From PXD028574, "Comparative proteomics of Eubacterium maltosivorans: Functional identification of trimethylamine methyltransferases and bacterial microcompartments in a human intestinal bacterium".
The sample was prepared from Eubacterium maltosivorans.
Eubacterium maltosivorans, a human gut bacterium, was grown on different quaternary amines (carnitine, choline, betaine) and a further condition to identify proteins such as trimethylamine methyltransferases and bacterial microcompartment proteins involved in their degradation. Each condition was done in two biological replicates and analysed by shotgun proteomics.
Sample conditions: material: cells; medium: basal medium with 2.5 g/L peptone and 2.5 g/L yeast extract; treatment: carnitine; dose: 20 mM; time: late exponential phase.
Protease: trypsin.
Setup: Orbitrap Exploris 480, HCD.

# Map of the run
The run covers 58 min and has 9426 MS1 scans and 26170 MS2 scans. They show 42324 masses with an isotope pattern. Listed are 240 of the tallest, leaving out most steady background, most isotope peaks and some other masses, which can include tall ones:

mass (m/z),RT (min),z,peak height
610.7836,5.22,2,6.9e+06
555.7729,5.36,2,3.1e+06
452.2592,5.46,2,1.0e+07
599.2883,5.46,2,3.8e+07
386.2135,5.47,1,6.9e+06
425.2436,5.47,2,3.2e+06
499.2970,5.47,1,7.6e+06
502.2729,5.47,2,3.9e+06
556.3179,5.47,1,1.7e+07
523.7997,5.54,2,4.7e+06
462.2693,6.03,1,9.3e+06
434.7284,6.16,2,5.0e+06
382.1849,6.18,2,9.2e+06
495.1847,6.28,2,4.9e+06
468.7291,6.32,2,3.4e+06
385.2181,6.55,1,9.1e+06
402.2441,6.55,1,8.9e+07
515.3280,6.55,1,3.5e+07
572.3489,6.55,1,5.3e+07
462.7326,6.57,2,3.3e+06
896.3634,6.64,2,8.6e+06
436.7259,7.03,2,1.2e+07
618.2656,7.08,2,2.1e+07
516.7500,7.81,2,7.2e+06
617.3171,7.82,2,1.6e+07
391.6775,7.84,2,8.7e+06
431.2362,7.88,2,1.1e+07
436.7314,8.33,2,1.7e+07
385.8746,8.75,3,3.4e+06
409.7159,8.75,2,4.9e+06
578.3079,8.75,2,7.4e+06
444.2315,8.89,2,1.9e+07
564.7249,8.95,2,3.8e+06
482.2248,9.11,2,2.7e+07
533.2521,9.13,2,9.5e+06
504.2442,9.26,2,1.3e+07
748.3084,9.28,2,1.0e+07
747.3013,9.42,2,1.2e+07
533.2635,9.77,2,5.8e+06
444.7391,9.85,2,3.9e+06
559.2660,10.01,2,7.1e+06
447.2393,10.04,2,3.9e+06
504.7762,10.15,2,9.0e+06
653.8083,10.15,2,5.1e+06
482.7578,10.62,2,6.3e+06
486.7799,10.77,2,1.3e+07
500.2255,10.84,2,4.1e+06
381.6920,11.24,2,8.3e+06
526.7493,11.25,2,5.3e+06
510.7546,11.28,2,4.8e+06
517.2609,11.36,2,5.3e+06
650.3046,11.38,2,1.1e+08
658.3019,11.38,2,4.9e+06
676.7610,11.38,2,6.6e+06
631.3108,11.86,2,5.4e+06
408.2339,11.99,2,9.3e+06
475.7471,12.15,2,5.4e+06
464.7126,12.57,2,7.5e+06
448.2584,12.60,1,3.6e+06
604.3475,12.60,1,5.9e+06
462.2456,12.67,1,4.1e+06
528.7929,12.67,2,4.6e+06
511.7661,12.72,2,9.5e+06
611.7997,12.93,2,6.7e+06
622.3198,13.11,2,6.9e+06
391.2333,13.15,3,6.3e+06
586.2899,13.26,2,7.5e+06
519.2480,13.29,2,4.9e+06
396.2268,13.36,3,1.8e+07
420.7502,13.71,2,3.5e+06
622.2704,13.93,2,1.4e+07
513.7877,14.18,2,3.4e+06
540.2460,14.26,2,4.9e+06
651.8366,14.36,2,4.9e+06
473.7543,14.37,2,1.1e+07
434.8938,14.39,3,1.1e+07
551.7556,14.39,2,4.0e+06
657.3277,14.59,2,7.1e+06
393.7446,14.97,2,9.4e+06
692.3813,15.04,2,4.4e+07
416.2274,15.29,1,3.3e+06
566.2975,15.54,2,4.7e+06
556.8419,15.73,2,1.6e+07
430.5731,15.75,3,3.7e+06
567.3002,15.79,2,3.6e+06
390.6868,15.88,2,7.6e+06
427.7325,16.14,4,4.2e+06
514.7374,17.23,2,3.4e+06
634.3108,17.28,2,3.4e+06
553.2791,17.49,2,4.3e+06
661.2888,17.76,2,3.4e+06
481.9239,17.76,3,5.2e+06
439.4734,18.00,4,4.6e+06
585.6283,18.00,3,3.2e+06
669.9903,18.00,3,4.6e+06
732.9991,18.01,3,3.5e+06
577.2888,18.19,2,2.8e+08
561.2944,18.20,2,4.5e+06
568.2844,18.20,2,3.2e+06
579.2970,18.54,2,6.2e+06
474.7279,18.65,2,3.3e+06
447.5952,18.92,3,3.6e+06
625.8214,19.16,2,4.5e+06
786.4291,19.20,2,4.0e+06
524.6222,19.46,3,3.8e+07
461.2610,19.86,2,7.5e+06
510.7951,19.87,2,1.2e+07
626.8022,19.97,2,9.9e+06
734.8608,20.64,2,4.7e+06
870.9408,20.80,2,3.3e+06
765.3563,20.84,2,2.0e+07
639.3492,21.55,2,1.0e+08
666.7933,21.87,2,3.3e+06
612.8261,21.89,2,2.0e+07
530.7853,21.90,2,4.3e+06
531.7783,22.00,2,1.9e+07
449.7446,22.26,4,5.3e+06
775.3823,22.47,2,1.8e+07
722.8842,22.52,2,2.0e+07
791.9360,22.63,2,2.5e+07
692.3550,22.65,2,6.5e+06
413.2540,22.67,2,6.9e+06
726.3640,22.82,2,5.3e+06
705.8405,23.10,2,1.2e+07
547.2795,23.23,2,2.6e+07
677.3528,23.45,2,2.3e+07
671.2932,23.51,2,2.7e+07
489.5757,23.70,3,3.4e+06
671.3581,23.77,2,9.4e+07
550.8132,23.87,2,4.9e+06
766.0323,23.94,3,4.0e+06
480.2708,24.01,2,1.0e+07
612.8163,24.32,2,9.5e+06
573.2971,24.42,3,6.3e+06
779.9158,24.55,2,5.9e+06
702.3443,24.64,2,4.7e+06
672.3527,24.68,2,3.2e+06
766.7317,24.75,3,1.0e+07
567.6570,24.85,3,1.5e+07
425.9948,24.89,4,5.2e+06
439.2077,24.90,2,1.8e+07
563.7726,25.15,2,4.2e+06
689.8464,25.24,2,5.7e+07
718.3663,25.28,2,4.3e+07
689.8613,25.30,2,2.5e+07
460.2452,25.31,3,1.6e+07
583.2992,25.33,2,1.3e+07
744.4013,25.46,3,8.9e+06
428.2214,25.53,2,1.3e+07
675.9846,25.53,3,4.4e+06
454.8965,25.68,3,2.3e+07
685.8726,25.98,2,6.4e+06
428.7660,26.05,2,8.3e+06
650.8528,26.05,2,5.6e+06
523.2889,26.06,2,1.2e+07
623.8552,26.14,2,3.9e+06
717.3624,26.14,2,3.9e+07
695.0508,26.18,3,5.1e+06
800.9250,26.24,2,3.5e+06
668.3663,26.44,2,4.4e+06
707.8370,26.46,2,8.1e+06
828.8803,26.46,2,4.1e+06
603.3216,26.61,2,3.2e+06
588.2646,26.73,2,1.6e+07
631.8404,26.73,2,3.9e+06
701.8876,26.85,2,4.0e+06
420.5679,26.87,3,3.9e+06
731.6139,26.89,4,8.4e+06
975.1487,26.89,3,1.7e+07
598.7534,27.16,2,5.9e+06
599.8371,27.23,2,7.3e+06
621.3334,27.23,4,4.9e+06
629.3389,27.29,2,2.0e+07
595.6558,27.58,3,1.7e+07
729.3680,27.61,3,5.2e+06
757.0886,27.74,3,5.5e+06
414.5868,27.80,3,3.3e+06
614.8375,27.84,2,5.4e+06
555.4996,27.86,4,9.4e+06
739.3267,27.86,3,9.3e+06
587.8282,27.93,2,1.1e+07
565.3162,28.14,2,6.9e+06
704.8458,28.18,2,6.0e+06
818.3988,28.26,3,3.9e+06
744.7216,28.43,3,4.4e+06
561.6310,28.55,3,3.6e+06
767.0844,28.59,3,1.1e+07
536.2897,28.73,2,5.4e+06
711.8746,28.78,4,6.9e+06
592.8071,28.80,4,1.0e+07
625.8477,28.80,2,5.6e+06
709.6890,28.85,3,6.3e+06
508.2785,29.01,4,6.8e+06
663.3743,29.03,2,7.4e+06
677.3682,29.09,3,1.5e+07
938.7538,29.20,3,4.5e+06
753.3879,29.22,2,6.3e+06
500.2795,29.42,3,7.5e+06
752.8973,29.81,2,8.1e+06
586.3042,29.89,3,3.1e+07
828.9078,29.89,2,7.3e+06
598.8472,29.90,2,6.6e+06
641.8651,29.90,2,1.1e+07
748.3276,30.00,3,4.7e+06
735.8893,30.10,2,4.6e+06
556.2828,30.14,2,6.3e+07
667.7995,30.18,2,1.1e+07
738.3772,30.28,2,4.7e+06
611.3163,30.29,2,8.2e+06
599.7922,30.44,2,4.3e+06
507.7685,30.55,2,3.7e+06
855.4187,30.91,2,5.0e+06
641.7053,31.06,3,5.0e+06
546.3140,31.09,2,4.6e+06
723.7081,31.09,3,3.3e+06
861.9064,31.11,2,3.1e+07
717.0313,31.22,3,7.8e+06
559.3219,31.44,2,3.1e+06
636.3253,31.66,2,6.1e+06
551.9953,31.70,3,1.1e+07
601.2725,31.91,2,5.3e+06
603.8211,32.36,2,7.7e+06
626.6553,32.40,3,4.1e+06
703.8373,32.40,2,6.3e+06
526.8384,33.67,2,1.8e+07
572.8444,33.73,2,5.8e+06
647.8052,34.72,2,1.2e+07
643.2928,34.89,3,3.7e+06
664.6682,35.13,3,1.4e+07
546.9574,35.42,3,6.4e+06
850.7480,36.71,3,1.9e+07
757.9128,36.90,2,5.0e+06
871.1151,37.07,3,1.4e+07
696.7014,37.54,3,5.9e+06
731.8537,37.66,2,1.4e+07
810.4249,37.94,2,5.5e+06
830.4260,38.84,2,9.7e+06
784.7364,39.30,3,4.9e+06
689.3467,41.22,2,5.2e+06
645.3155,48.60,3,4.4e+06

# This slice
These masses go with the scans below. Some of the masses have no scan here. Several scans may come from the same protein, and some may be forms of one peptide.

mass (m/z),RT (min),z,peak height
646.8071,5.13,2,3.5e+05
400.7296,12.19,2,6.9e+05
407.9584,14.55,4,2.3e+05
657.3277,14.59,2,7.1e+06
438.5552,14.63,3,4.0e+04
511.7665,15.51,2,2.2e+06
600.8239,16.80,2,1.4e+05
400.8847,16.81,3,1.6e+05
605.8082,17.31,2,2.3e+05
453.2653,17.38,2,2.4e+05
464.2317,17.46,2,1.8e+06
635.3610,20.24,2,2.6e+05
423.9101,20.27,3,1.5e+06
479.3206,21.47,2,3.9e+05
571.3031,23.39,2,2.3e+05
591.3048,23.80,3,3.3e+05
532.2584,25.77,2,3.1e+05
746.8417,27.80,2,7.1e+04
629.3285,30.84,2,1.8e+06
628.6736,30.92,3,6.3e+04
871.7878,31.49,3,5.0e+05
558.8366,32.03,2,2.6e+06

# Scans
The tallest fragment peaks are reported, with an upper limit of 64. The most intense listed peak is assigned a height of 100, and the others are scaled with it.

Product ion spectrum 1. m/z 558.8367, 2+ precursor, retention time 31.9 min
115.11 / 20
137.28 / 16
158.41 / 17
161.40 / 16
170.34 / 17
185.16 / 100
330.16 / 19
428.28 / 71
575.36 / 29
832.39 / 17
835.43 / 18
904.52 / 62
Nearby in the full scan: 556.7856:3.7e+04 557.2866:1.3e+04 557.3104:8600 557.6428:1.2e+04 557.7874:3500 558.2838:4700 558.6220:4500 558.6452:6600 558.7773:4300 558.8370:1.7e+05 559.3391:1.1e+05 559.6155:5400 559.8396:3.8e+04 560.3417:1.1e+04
Peak annotations: y4 (428.28) | y5 (575.36) | y8 (904.52) | a2 (185.16) | internal IDT (330.16)
Interpretation: VIDTLFPIAK, highly likely
Protein: V-type ATP synthase alpha chain (atpA, A0A4P9CF48)

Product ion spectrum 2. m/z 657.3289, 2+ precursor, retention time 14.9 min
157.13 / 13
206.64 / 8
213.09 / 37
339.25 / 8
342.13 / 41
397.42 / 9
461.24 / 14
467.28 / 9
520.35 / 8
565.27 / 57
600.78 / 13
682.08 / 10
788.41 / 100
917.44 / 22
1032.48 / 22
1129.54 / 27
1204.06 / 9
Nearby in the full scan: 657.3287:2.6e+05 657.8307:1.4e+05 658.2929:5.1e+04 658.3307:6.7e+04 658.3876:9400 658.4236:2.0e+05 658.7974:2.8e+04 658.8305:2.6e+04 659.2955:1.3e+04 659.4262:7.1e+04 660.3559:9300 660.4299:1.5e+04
Peak annotations: y4 (461.24) | y7 (788.41) | y8 (917.44) | y9 (1032.48) | y10 (1129.54) | y10^2+ (565.27) | y11^2+ (600.78) | a2 (157.13) | internal PD (213.09) | internal PDE (342.13)
Interpretation: IAPDEPMVTGQR, almost certain
Protein: V-type ATP synthase alpha chain (atpA, A0A4P9CF48)

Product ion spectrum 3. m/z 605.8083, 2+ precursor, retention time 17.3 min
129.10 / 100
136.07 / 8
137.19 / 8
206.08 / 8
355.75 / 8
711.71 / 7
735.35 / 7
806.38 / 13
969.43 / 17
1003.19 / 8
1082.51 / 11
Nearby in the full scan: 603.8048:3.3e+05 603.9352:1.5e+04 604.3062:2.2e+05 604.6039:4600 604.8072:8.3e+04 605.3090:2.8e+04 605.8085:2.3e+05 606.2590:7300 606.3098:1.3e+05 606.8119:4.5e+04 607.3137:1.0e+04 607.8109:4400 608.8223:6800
Peak annotations: y8 (1082.51) | y1-H2O (129.10) | Y immonium (136.07)
Interpretation: KYEIEQSWK, about even
Protein: DUF4316 domain-containing protein (CPZ25_016150, A0A4P9CDH9), if the peptide is right

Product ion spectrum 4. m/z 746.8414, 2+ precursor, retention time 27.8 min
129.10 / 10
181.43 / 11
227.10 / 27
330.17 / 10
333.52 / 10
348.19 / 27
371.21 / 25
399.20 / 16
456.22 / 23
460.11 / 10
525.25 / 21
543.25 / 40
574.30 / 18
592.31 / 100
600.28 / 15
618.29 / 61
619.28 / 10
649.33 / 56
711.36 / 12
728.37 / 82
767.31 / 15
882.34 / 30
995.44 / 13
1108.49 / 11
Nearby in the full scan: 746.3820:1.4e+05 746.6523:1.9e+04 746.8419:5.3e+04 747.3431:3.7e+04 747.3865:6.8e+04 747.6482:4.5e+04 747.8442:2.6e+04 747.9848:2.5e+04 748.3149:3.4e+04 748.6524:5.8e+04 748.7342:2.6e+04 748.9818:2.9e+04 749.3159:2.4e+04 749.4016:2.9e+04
Peak annotations: y6 (767.31) | y7 (882.34) | y8 (995.44) | y9 (1108.49) | y10^2+ (619.28)
Interpretation: SAPEIIDSMDQMR, highly likely
Protein: a variant or close relative of Deoxyribose-phosphate aldolase (deoC, A0A4P9CA18)

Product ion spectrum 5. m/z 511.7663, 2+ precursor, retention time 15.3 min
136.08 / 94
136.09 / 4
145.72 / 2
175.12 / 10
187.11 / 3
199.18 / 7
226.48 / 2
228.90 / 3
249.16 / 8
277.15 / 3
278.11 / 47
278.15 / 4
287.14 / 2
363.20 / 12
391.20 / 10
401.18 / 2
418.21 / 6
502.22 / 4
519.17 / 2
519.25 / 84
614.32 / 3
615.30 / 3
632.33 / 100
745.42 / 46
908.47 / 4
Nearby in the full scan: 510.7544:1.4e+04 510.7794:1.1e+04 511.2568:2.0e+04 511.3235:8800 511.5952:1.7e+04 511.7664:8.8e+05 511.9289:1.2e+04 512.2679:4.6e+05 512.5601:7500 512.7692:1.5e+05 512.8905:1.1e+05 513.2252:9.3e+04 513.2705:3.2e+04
Peak annotations: y1 (175.12) | y3 (418.21) | y4 (519.25) | y5 (632.33) | y6 (745.42) | b3 (278.11) | b4 (391.20) | y2-NH3 (287.14) | y3-NH3 (401.18) | y4-NH3 (502.22) | y5-H2O (614.32) | a4 (363.20) | internal YL-CO (249.16) | internal YL (277.15) | Y immonium (136.08)
Interpretation: GGYLITNER, almost certain
Protein: FAD-binding protein (CPZ25_013410, A0A4P9CC13)

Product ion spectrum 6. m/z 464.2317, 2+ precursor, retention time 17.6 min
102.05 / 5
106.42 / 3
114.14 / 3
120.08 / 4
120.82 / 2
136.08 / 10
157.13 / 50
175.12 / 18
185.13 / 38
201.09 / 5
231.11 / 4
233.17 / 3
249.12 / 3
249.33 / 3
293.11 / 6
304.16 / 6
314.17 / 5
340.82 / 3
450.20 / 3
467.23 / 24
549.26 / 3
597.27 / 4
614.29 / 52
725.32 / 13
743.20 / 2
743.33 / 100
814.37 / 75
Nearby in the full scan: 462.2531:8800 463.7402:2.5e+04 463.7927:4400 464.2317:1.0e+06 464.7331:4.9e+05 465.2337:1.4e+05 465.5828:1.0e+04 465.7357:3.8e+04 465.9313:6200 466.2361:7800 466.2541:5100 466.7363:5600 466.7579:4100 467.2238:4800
Peak annotations: y1 (175.12) | y2 (304.16) | y3 (467.23) | y4 (614.29) | y5 (743.33) | y6 (814.37) | b2 (185.13) | b3 (314.17) | y3-NH3 (450.20) | y4-NH3 (597.27) | y5-H2O (725.32) | a2 (157.13) | internal AE (201.09) | internal YE (293.11) | E immonium (102.05) | F immonium (120.08) | Y immonium (136.08)
Interpretation: IAEFYER, about even / LAEFYER, about even
Mass alone cannot separate the I and L versions.
Protein: V-type ATP synthase alpha chain (atpA, A0A4P9CF48)

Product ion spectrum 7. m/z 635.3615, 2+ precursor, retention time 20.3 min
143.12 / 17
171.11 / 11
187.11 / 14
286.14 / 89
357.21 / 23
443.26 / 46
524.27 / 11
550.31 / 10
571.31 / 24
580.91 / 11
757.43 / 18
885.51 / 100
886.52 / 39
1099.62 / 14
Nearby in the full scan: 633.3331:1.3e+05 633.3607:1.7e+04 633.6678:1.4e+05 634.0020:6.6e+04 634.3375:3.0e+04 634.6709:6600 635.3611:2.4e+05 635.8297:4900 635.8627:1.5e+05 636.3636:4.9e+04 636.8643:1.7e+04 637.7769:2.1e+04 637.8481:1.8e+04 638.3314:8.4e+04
Peak annotations: y7 (885.51) | y7^2+ (443.26) | y9 (1099.62) | y9^2+ (550.31) | b2 (171.11) | b3 (286.14) | a2 (143.12) | internal KLD (357.21)
Interpretation: GIDVPKLDREK, highly likely
Protein: V-type ATP synthase alpha chain (atpA, A0A4P9CF48)

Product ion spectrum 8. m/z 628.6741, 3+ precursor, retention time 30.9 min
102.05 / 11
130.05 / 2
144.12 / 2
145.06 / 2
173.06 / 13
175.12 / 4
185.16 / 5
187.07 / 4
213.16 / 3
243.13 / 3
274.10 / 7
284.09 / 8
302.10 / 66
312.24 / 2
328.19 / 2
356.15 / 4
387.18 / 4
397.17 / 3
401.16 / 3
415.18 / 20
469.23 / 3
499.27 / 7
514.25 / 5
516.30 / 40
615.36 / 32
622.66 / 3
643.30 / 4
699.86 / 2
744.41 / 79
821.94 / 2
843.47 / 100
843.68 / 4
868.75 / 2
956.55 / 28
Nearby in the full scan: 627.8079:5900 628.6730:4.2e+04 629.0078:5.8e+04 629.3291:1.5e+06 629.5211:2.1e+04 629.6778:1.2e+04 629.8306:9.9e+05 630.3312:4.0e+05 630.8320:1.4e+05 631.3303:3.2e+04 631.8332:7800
Peak annotations: y1 (175.12) | b2 (173.06) | b3 (302.10) | b4 (415.18) | b5 (514.25) | b6 (643.30) | b3-H2O (284.09) | b4-H2O (397.17) | a2 (145.06) | a3 (274.10) | a4 (387.18) | p-NH3^3+ (622.66) | E immonium (102.05)
Interpretation: DGEIVEVPMLRSWPVR with an M+1 precursor, about even
Protein: V-type ATP synthase alpha chain (atpA, A0A4P9CF48), if the peptide is right

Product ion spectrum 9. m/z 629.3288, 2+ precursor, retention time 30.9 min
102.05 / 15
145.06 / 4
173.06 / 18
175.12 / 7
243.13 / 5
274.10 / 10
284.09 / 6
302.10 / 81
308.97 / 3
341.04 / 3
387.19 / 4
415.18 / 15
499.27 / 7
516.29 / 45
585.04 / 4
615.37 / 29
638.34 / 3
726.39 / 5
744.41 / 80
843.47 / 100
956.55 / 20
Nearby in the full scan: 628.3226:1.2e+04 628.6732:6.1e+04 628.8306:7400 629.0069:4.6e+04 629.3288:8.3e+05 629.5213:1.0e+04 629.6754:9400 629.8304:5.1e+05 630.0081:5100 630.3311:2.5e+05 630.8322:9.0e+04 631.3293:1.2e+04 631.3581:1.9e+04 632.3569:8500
Peak annotations: y1 (175.12) | y4 (516.29) | y5 (615.37) | y6 (744.41) | y7 (843.47) | b2 (173.06) | b3 (302.10) | b4 (415.18) | y4-NH3 (499.27) | y6-H2O (726.39) | b3-H2O (284.09) | a2 (145.06) | a3 (274.10) | a4 (387.19) | internal EI (243.13) | E immonium (102.05)
Interpretation: DGEIVEVPMLR, almost certain
Protein: V-type ATP synthase alpha chain (atpA, A0A4P9CF48)

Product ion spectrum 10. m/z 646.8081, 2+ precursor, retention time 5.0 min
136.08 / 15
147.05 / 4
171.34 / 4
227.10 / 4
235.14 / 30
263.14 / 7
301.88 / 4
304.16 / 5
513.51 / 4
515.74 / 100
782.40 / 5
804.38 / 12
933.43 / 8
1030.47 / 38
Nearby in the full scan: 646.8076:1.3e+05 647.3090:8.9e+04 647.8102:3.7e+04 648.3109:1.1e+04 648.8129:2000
Peak annotations: y2 (304.16) | y6 (804.38) | y7 (933.43) | y8 (1030.47) | y8^2+ (515.74) | b2 (263.14) | a2 (235.14) | internal PE (227.10) | Y immonium (136.08)
Interpretation: YVPEDQKEER, highly likely
Protein: V-type ATP synthase alpha chain (atpA, A0A4P9CF48)

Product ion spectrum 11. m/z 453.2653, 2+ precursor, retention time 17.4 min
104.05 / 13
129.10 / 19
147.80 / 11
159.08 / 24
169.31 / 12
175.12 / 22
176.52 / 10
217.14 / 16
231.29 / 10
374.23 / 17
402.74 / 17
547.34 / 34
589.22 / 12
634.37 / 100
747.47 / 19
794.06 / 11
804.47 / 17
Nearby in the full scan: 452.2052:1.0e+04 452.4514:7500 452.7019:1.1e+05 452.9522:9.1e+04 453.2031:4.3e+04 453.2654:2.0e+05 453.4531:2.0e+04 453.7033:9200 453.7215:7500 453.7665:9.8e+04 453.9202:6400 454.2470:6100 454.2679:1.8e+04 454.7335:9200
Peak annotations: y1 (175.12) | y4 (547.34) | y5 (634.37) | y6 (747.47) | y6^2+ (374.23) | y7 (804.47) | y7^2+ (402.74) | b2 (159.08) | M immonium (104.05)
Interpretation: TGLSLMKR, almost certain
Protein: V-type ATP synthase alpha chain (atpA, A0A4P9CF48)

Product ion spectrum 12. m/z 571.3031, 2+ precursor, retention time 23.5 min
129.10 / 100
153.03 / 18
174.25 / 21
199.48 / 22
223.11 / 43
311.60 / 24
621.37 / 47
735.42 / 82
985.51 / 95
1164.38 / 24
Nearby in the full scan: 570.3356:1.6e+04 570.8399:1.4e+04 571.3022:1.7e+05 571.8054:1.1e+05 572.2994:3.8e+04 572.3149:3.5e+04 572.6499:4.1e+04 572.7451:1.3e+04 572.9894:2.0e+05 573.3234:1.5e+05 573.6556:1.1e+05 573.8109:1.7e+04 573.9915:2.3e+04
Peak annotations: y5 (621.37) | y6 (735.42) | y8 (985.51) | a2 (129.10)
Interpretation: GVSYNAYVLR, highly likely
Protein: FprA family A-type flavoprotein (CPZ25_000960, A0A4P9C5U6)

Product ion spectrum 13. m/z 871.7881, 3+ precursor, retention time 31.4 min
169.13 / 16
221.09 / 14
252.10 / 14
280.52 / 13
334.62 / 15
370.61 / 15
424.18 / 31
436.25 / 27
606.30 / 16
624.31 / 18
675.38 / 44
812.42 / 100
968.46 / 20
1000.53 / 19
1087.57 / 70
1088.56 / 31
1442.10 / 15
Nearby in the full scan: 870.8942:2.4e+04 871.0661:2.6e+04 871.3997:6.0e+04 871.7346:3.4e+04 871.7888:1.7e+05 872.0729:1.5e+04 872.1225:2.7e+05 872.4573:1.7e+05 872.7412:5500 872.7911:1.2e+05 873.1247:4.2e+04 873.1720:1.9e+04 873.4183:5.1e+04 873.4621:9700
Peak annotations: y6 (675.38) | y8^2+ (436.25) | y9 (1000.53) | y16^2+ (812.42) | b2 (221.09) | b12 (1087.57) | internal PPGGD (424.18)
Interpretation: YGAISAIGAVSPPGGDISEPVSQATLR, about even
Protein: V-type ATP synthase alpha chain (atpA, A0A4P9CF48), if the peptide is right

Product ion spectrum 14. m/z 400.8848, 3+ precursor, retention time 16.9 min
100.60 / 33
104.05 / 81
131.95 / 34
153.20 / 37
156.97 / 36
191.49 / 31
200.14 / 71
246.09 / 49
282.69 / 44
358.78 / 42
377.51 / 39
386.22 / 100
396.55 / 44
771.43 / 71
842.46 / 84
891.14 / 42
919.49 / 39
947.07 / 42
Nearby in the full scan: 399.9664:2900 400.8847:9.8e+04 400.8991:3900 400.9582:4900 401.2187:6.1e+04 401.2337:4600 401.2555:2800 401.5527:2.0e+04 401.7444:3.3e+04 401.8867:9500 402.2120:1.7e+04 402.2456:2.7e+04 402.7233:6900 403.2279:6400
Peak annotations: y6 (771.43) | y6^2+ (386.22) | y7 (842.46) | b2 (246.09) | y3-NH3^2+ (200.14) | M immonium (104.05)
Interpretation: MNIAPEEIKR, highly likely
Protein: (4Fe-4S)-binding protein (CPZ25_012140, A0A4P9CB53)

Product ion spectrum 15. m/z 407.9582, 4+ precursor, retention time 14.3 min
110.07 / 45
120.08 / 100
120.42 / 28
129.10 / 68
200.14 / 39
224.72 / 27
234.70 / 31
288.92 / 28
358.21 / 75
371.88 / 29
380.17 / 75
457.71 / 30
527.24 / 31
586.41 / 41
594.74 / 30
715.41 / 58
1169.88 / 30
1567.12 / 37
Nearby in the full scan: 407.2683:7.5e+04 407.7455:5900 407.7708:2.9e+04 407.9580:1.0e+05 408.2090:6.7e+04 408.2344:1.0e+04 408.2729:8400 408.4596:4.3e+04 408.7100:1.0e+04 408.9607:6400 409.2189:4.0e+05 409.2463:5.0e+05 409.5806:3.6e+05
Peak annotations: y6 (715.41) | y6^2+ (358.21) | b5 (380.17) | b6 (527.24) | b10^2+ (457.71) | H immonium (110.07) | F immonium (120.08)
Interpretation: HGGGAFSGKDPTKVDR, about even
Protein: S-adenosylmethionine synthase (metK, A0A4P9C8X6), if the peptide is right

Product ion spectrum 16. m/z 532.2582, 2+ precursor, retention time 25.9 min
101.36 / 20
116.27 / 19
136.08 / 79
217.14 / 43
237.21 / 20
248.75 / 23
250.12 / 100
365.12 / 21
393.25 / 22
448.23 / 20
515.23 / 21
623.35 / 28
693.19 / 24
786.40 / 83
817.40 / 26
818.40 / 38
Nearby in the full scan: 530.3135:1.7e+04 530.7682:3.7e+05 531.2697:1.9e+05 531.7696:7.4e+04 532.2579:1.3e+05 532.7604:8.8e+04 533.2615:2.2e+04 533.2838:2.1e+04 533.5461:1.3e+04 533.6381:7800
Peak annotations: y3 (393.25) | y5 (623.35) | y6 (786.40) | a2 (250.12) | Y immonium (136.08)
Interpretation: NYYTEFVK, highly likely
Protein: Hydroxylamine reductase (hcp, A0A4V1GLL1)

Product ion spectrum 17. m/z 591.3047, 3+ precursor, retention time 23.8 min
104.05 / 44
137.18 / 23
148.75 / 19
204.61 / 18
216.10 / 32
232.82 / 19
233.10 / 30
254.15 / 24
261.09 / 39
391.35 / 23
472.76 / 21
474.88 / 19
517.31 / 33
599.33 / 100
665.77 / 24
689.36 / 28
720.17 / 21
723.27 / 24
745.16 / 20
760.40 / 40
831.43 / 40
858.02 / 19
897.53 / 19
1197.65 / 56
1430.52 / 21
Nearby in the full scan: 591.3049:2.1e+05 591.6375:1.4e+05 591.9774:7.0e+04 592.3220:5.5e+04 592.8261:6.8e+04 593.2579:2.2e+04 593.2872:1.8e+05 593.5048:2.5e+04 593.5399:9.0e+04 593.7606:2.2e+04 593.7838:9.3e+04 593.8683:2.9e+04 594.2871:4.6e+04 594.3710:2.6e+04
Peak annotations: y4 (517.31) | y6 (689.36) | y7 (760.40) | y8 (831.43) | y9^2+ (472.76) | y12 (1197.65) | y12^2+ (599.33) | b2 (261.09) | a2 (233.10) | internal TN (216.10) | internal VPG (254.15) | M immonium (104.05)
Interpretation: METNVPGVLAAGDVRDK, highly likely
Protein: FAD-binding protein (CPZ25_013410, A0A4P9CC13)

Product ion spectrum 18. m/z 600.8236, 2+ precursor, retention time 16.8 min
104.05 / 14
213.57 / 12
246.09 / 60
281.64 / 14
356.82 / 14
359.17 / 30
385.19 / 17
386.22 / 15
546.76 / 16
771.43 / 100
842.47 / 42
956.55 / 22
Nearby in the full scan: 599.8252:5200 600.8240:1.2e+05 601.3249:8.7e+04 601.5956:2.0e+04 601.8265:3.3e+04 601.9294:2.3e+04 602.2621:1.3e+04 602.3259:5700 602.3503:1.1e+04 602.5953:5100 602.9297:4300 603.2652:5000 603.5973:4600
Same neutral mass as scan 14, at another charge and at about the same time. Recurring here: that scan's b2, y6, y6^2+ and y7.
Peak annotations: y6 (771.43) | y6^2+ (386.22) | y7 (842.47) | b2 (246.09) | b3 (359.17) | M immonium (104.05)
Interpretation: MNIAPEEIKR, highly likely
Protein: (4Fe-4S)-binding protein (CPZ25_012140, A0A4P9CB53)

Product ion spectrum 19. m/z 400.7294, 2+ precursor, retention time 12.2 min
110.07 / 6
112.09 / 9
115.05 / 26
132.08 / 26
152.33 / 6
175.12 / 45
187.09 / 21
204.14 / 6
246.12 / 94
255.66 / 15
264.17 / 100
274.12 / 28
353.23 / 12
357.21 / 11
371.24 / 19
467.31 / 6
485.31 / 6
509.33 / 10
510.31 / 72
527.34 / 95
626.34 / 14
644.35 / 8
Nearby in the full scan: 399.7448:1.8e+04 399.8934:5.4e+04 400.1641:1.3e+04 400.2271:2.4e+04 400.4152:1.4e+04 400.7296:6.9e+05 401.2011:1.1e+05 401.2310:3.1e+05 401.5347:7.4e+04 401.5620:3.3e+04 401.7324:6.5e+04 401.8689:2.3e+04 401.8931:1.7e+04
Peak annotations: no ion series assigned
Interpretation: no reliable match

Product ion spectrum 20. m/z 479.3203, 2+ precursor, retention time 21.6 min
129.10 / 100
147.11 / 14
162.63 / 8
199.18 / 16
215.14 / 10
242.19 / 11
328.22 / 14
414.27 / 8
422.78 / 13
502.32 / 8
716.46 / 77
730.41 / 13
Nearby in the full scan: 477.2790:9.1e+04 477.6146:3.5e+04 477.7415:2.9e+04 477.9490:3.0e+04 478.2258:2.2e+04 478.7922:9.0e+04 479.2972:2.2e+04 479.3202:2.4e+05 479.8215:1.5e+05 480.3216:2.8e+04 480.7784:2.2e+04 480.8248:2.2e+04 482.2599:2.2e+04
Peak annotations: y1 (147.11) | y4 (502.32) | y6 (716.46) | y7^2+ (422.78) | b2 (242.19) | y1-H2O (129.10) | y7-NH3^2+ (414.27) | internal TL (215.14) | internal TLL (328.22)
Interpretation: LKTLLIEK, highly likely
Protein: FAD-binding protein (CPZ25_013410, A0A4P9CC13)

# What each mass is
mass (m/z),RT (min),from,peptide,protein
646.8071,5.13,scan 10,YVPEDQKEER,atpA
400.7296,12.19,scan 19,unassigned,-
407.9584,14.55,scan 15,HGGGAFSGKDPTKVDR (uncertain),"metK, if the peptide is right"
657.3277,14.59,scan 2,IAPDEPMVTGQR,atpA
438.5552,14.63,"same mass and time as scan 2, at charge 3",IAPDEPMVTGQR,atpA
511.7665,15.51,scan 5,GGYLITNER,FAD-binding protein (A0A4P9CC13)
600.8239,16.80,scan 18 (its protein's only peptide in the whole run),MNIAPEEIKR,(4Fe-4S)-binding protein (A0A4P9CB53) (rests on one peptide)
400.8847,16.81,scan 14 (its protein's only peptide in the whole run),MNIAPEEIKR,(4Fe-4S)-binding protein (A0A4P9CB53) (rests on one peptide)
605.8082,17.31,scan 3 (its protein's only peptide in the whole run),KYEIEQSWK (uncertain),"DUF4316 domain-containing protein (A0A4P9CDH9), if the peptide is right (rests on one peptide)"
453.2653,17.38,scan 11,TGLSLMKR,atpA
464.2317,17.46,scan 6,IAEFYER (I or L uncertain),atpA
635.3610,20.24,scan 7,GIDVPKLDREK,atpA
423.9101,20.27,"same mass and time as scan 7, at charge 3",GIDVPKLDREK,atpA
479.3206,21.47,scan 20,LKTLLIEK,FAD-binding protein (A0A4P9CC13)
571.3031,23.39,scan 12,GVSYNAYVLR,FprA family A-type flavoprotein (A0A4P9C5U6)
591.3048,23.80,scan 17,METNVPGVLAAGDVRDK,FAD-binding protein (A0A4P9CC13)
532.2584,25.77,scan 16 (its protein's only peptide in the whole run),NYYTEFVK,hcp (rests on one peptide)
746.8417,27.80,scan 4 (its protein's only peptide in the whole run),SAPEIIDSMDQMR,a variant or close relative of deoC (rests on one peptide)
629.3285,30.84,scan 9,DGEIVEVPMLR,atpA
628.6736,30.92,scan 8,DGEIVEVPMLRSWPVR with an M+1 precursor (uncertain),"atpA, if the peptide is right"
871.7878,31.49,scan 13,YGAISAIGAVSPPGGDISEPVSQATLR (uncertain),"atpA, if the peptide is right"
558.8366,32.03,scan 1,VIDTLFPIAK,atpA

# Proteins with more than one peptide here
- Scans 1, 2, 6, 7, 9, 10 and 11: 7 peptides of V-type ATP synthase alpha chain (atpA, A0A4P9CF48). These scans cover residues 106-116, 180-190, 204-225, 282-289, 363-369 and 560-569 of its 592 residues. Scans 8 and 13 may belong here too.
- Scans 5, 17 and 20: 3 peptides of FAD-binding protein (CPZ25_013410, A0A4P9CC13). These scans cover residues 31-38 and 261-286 of its 407 residues.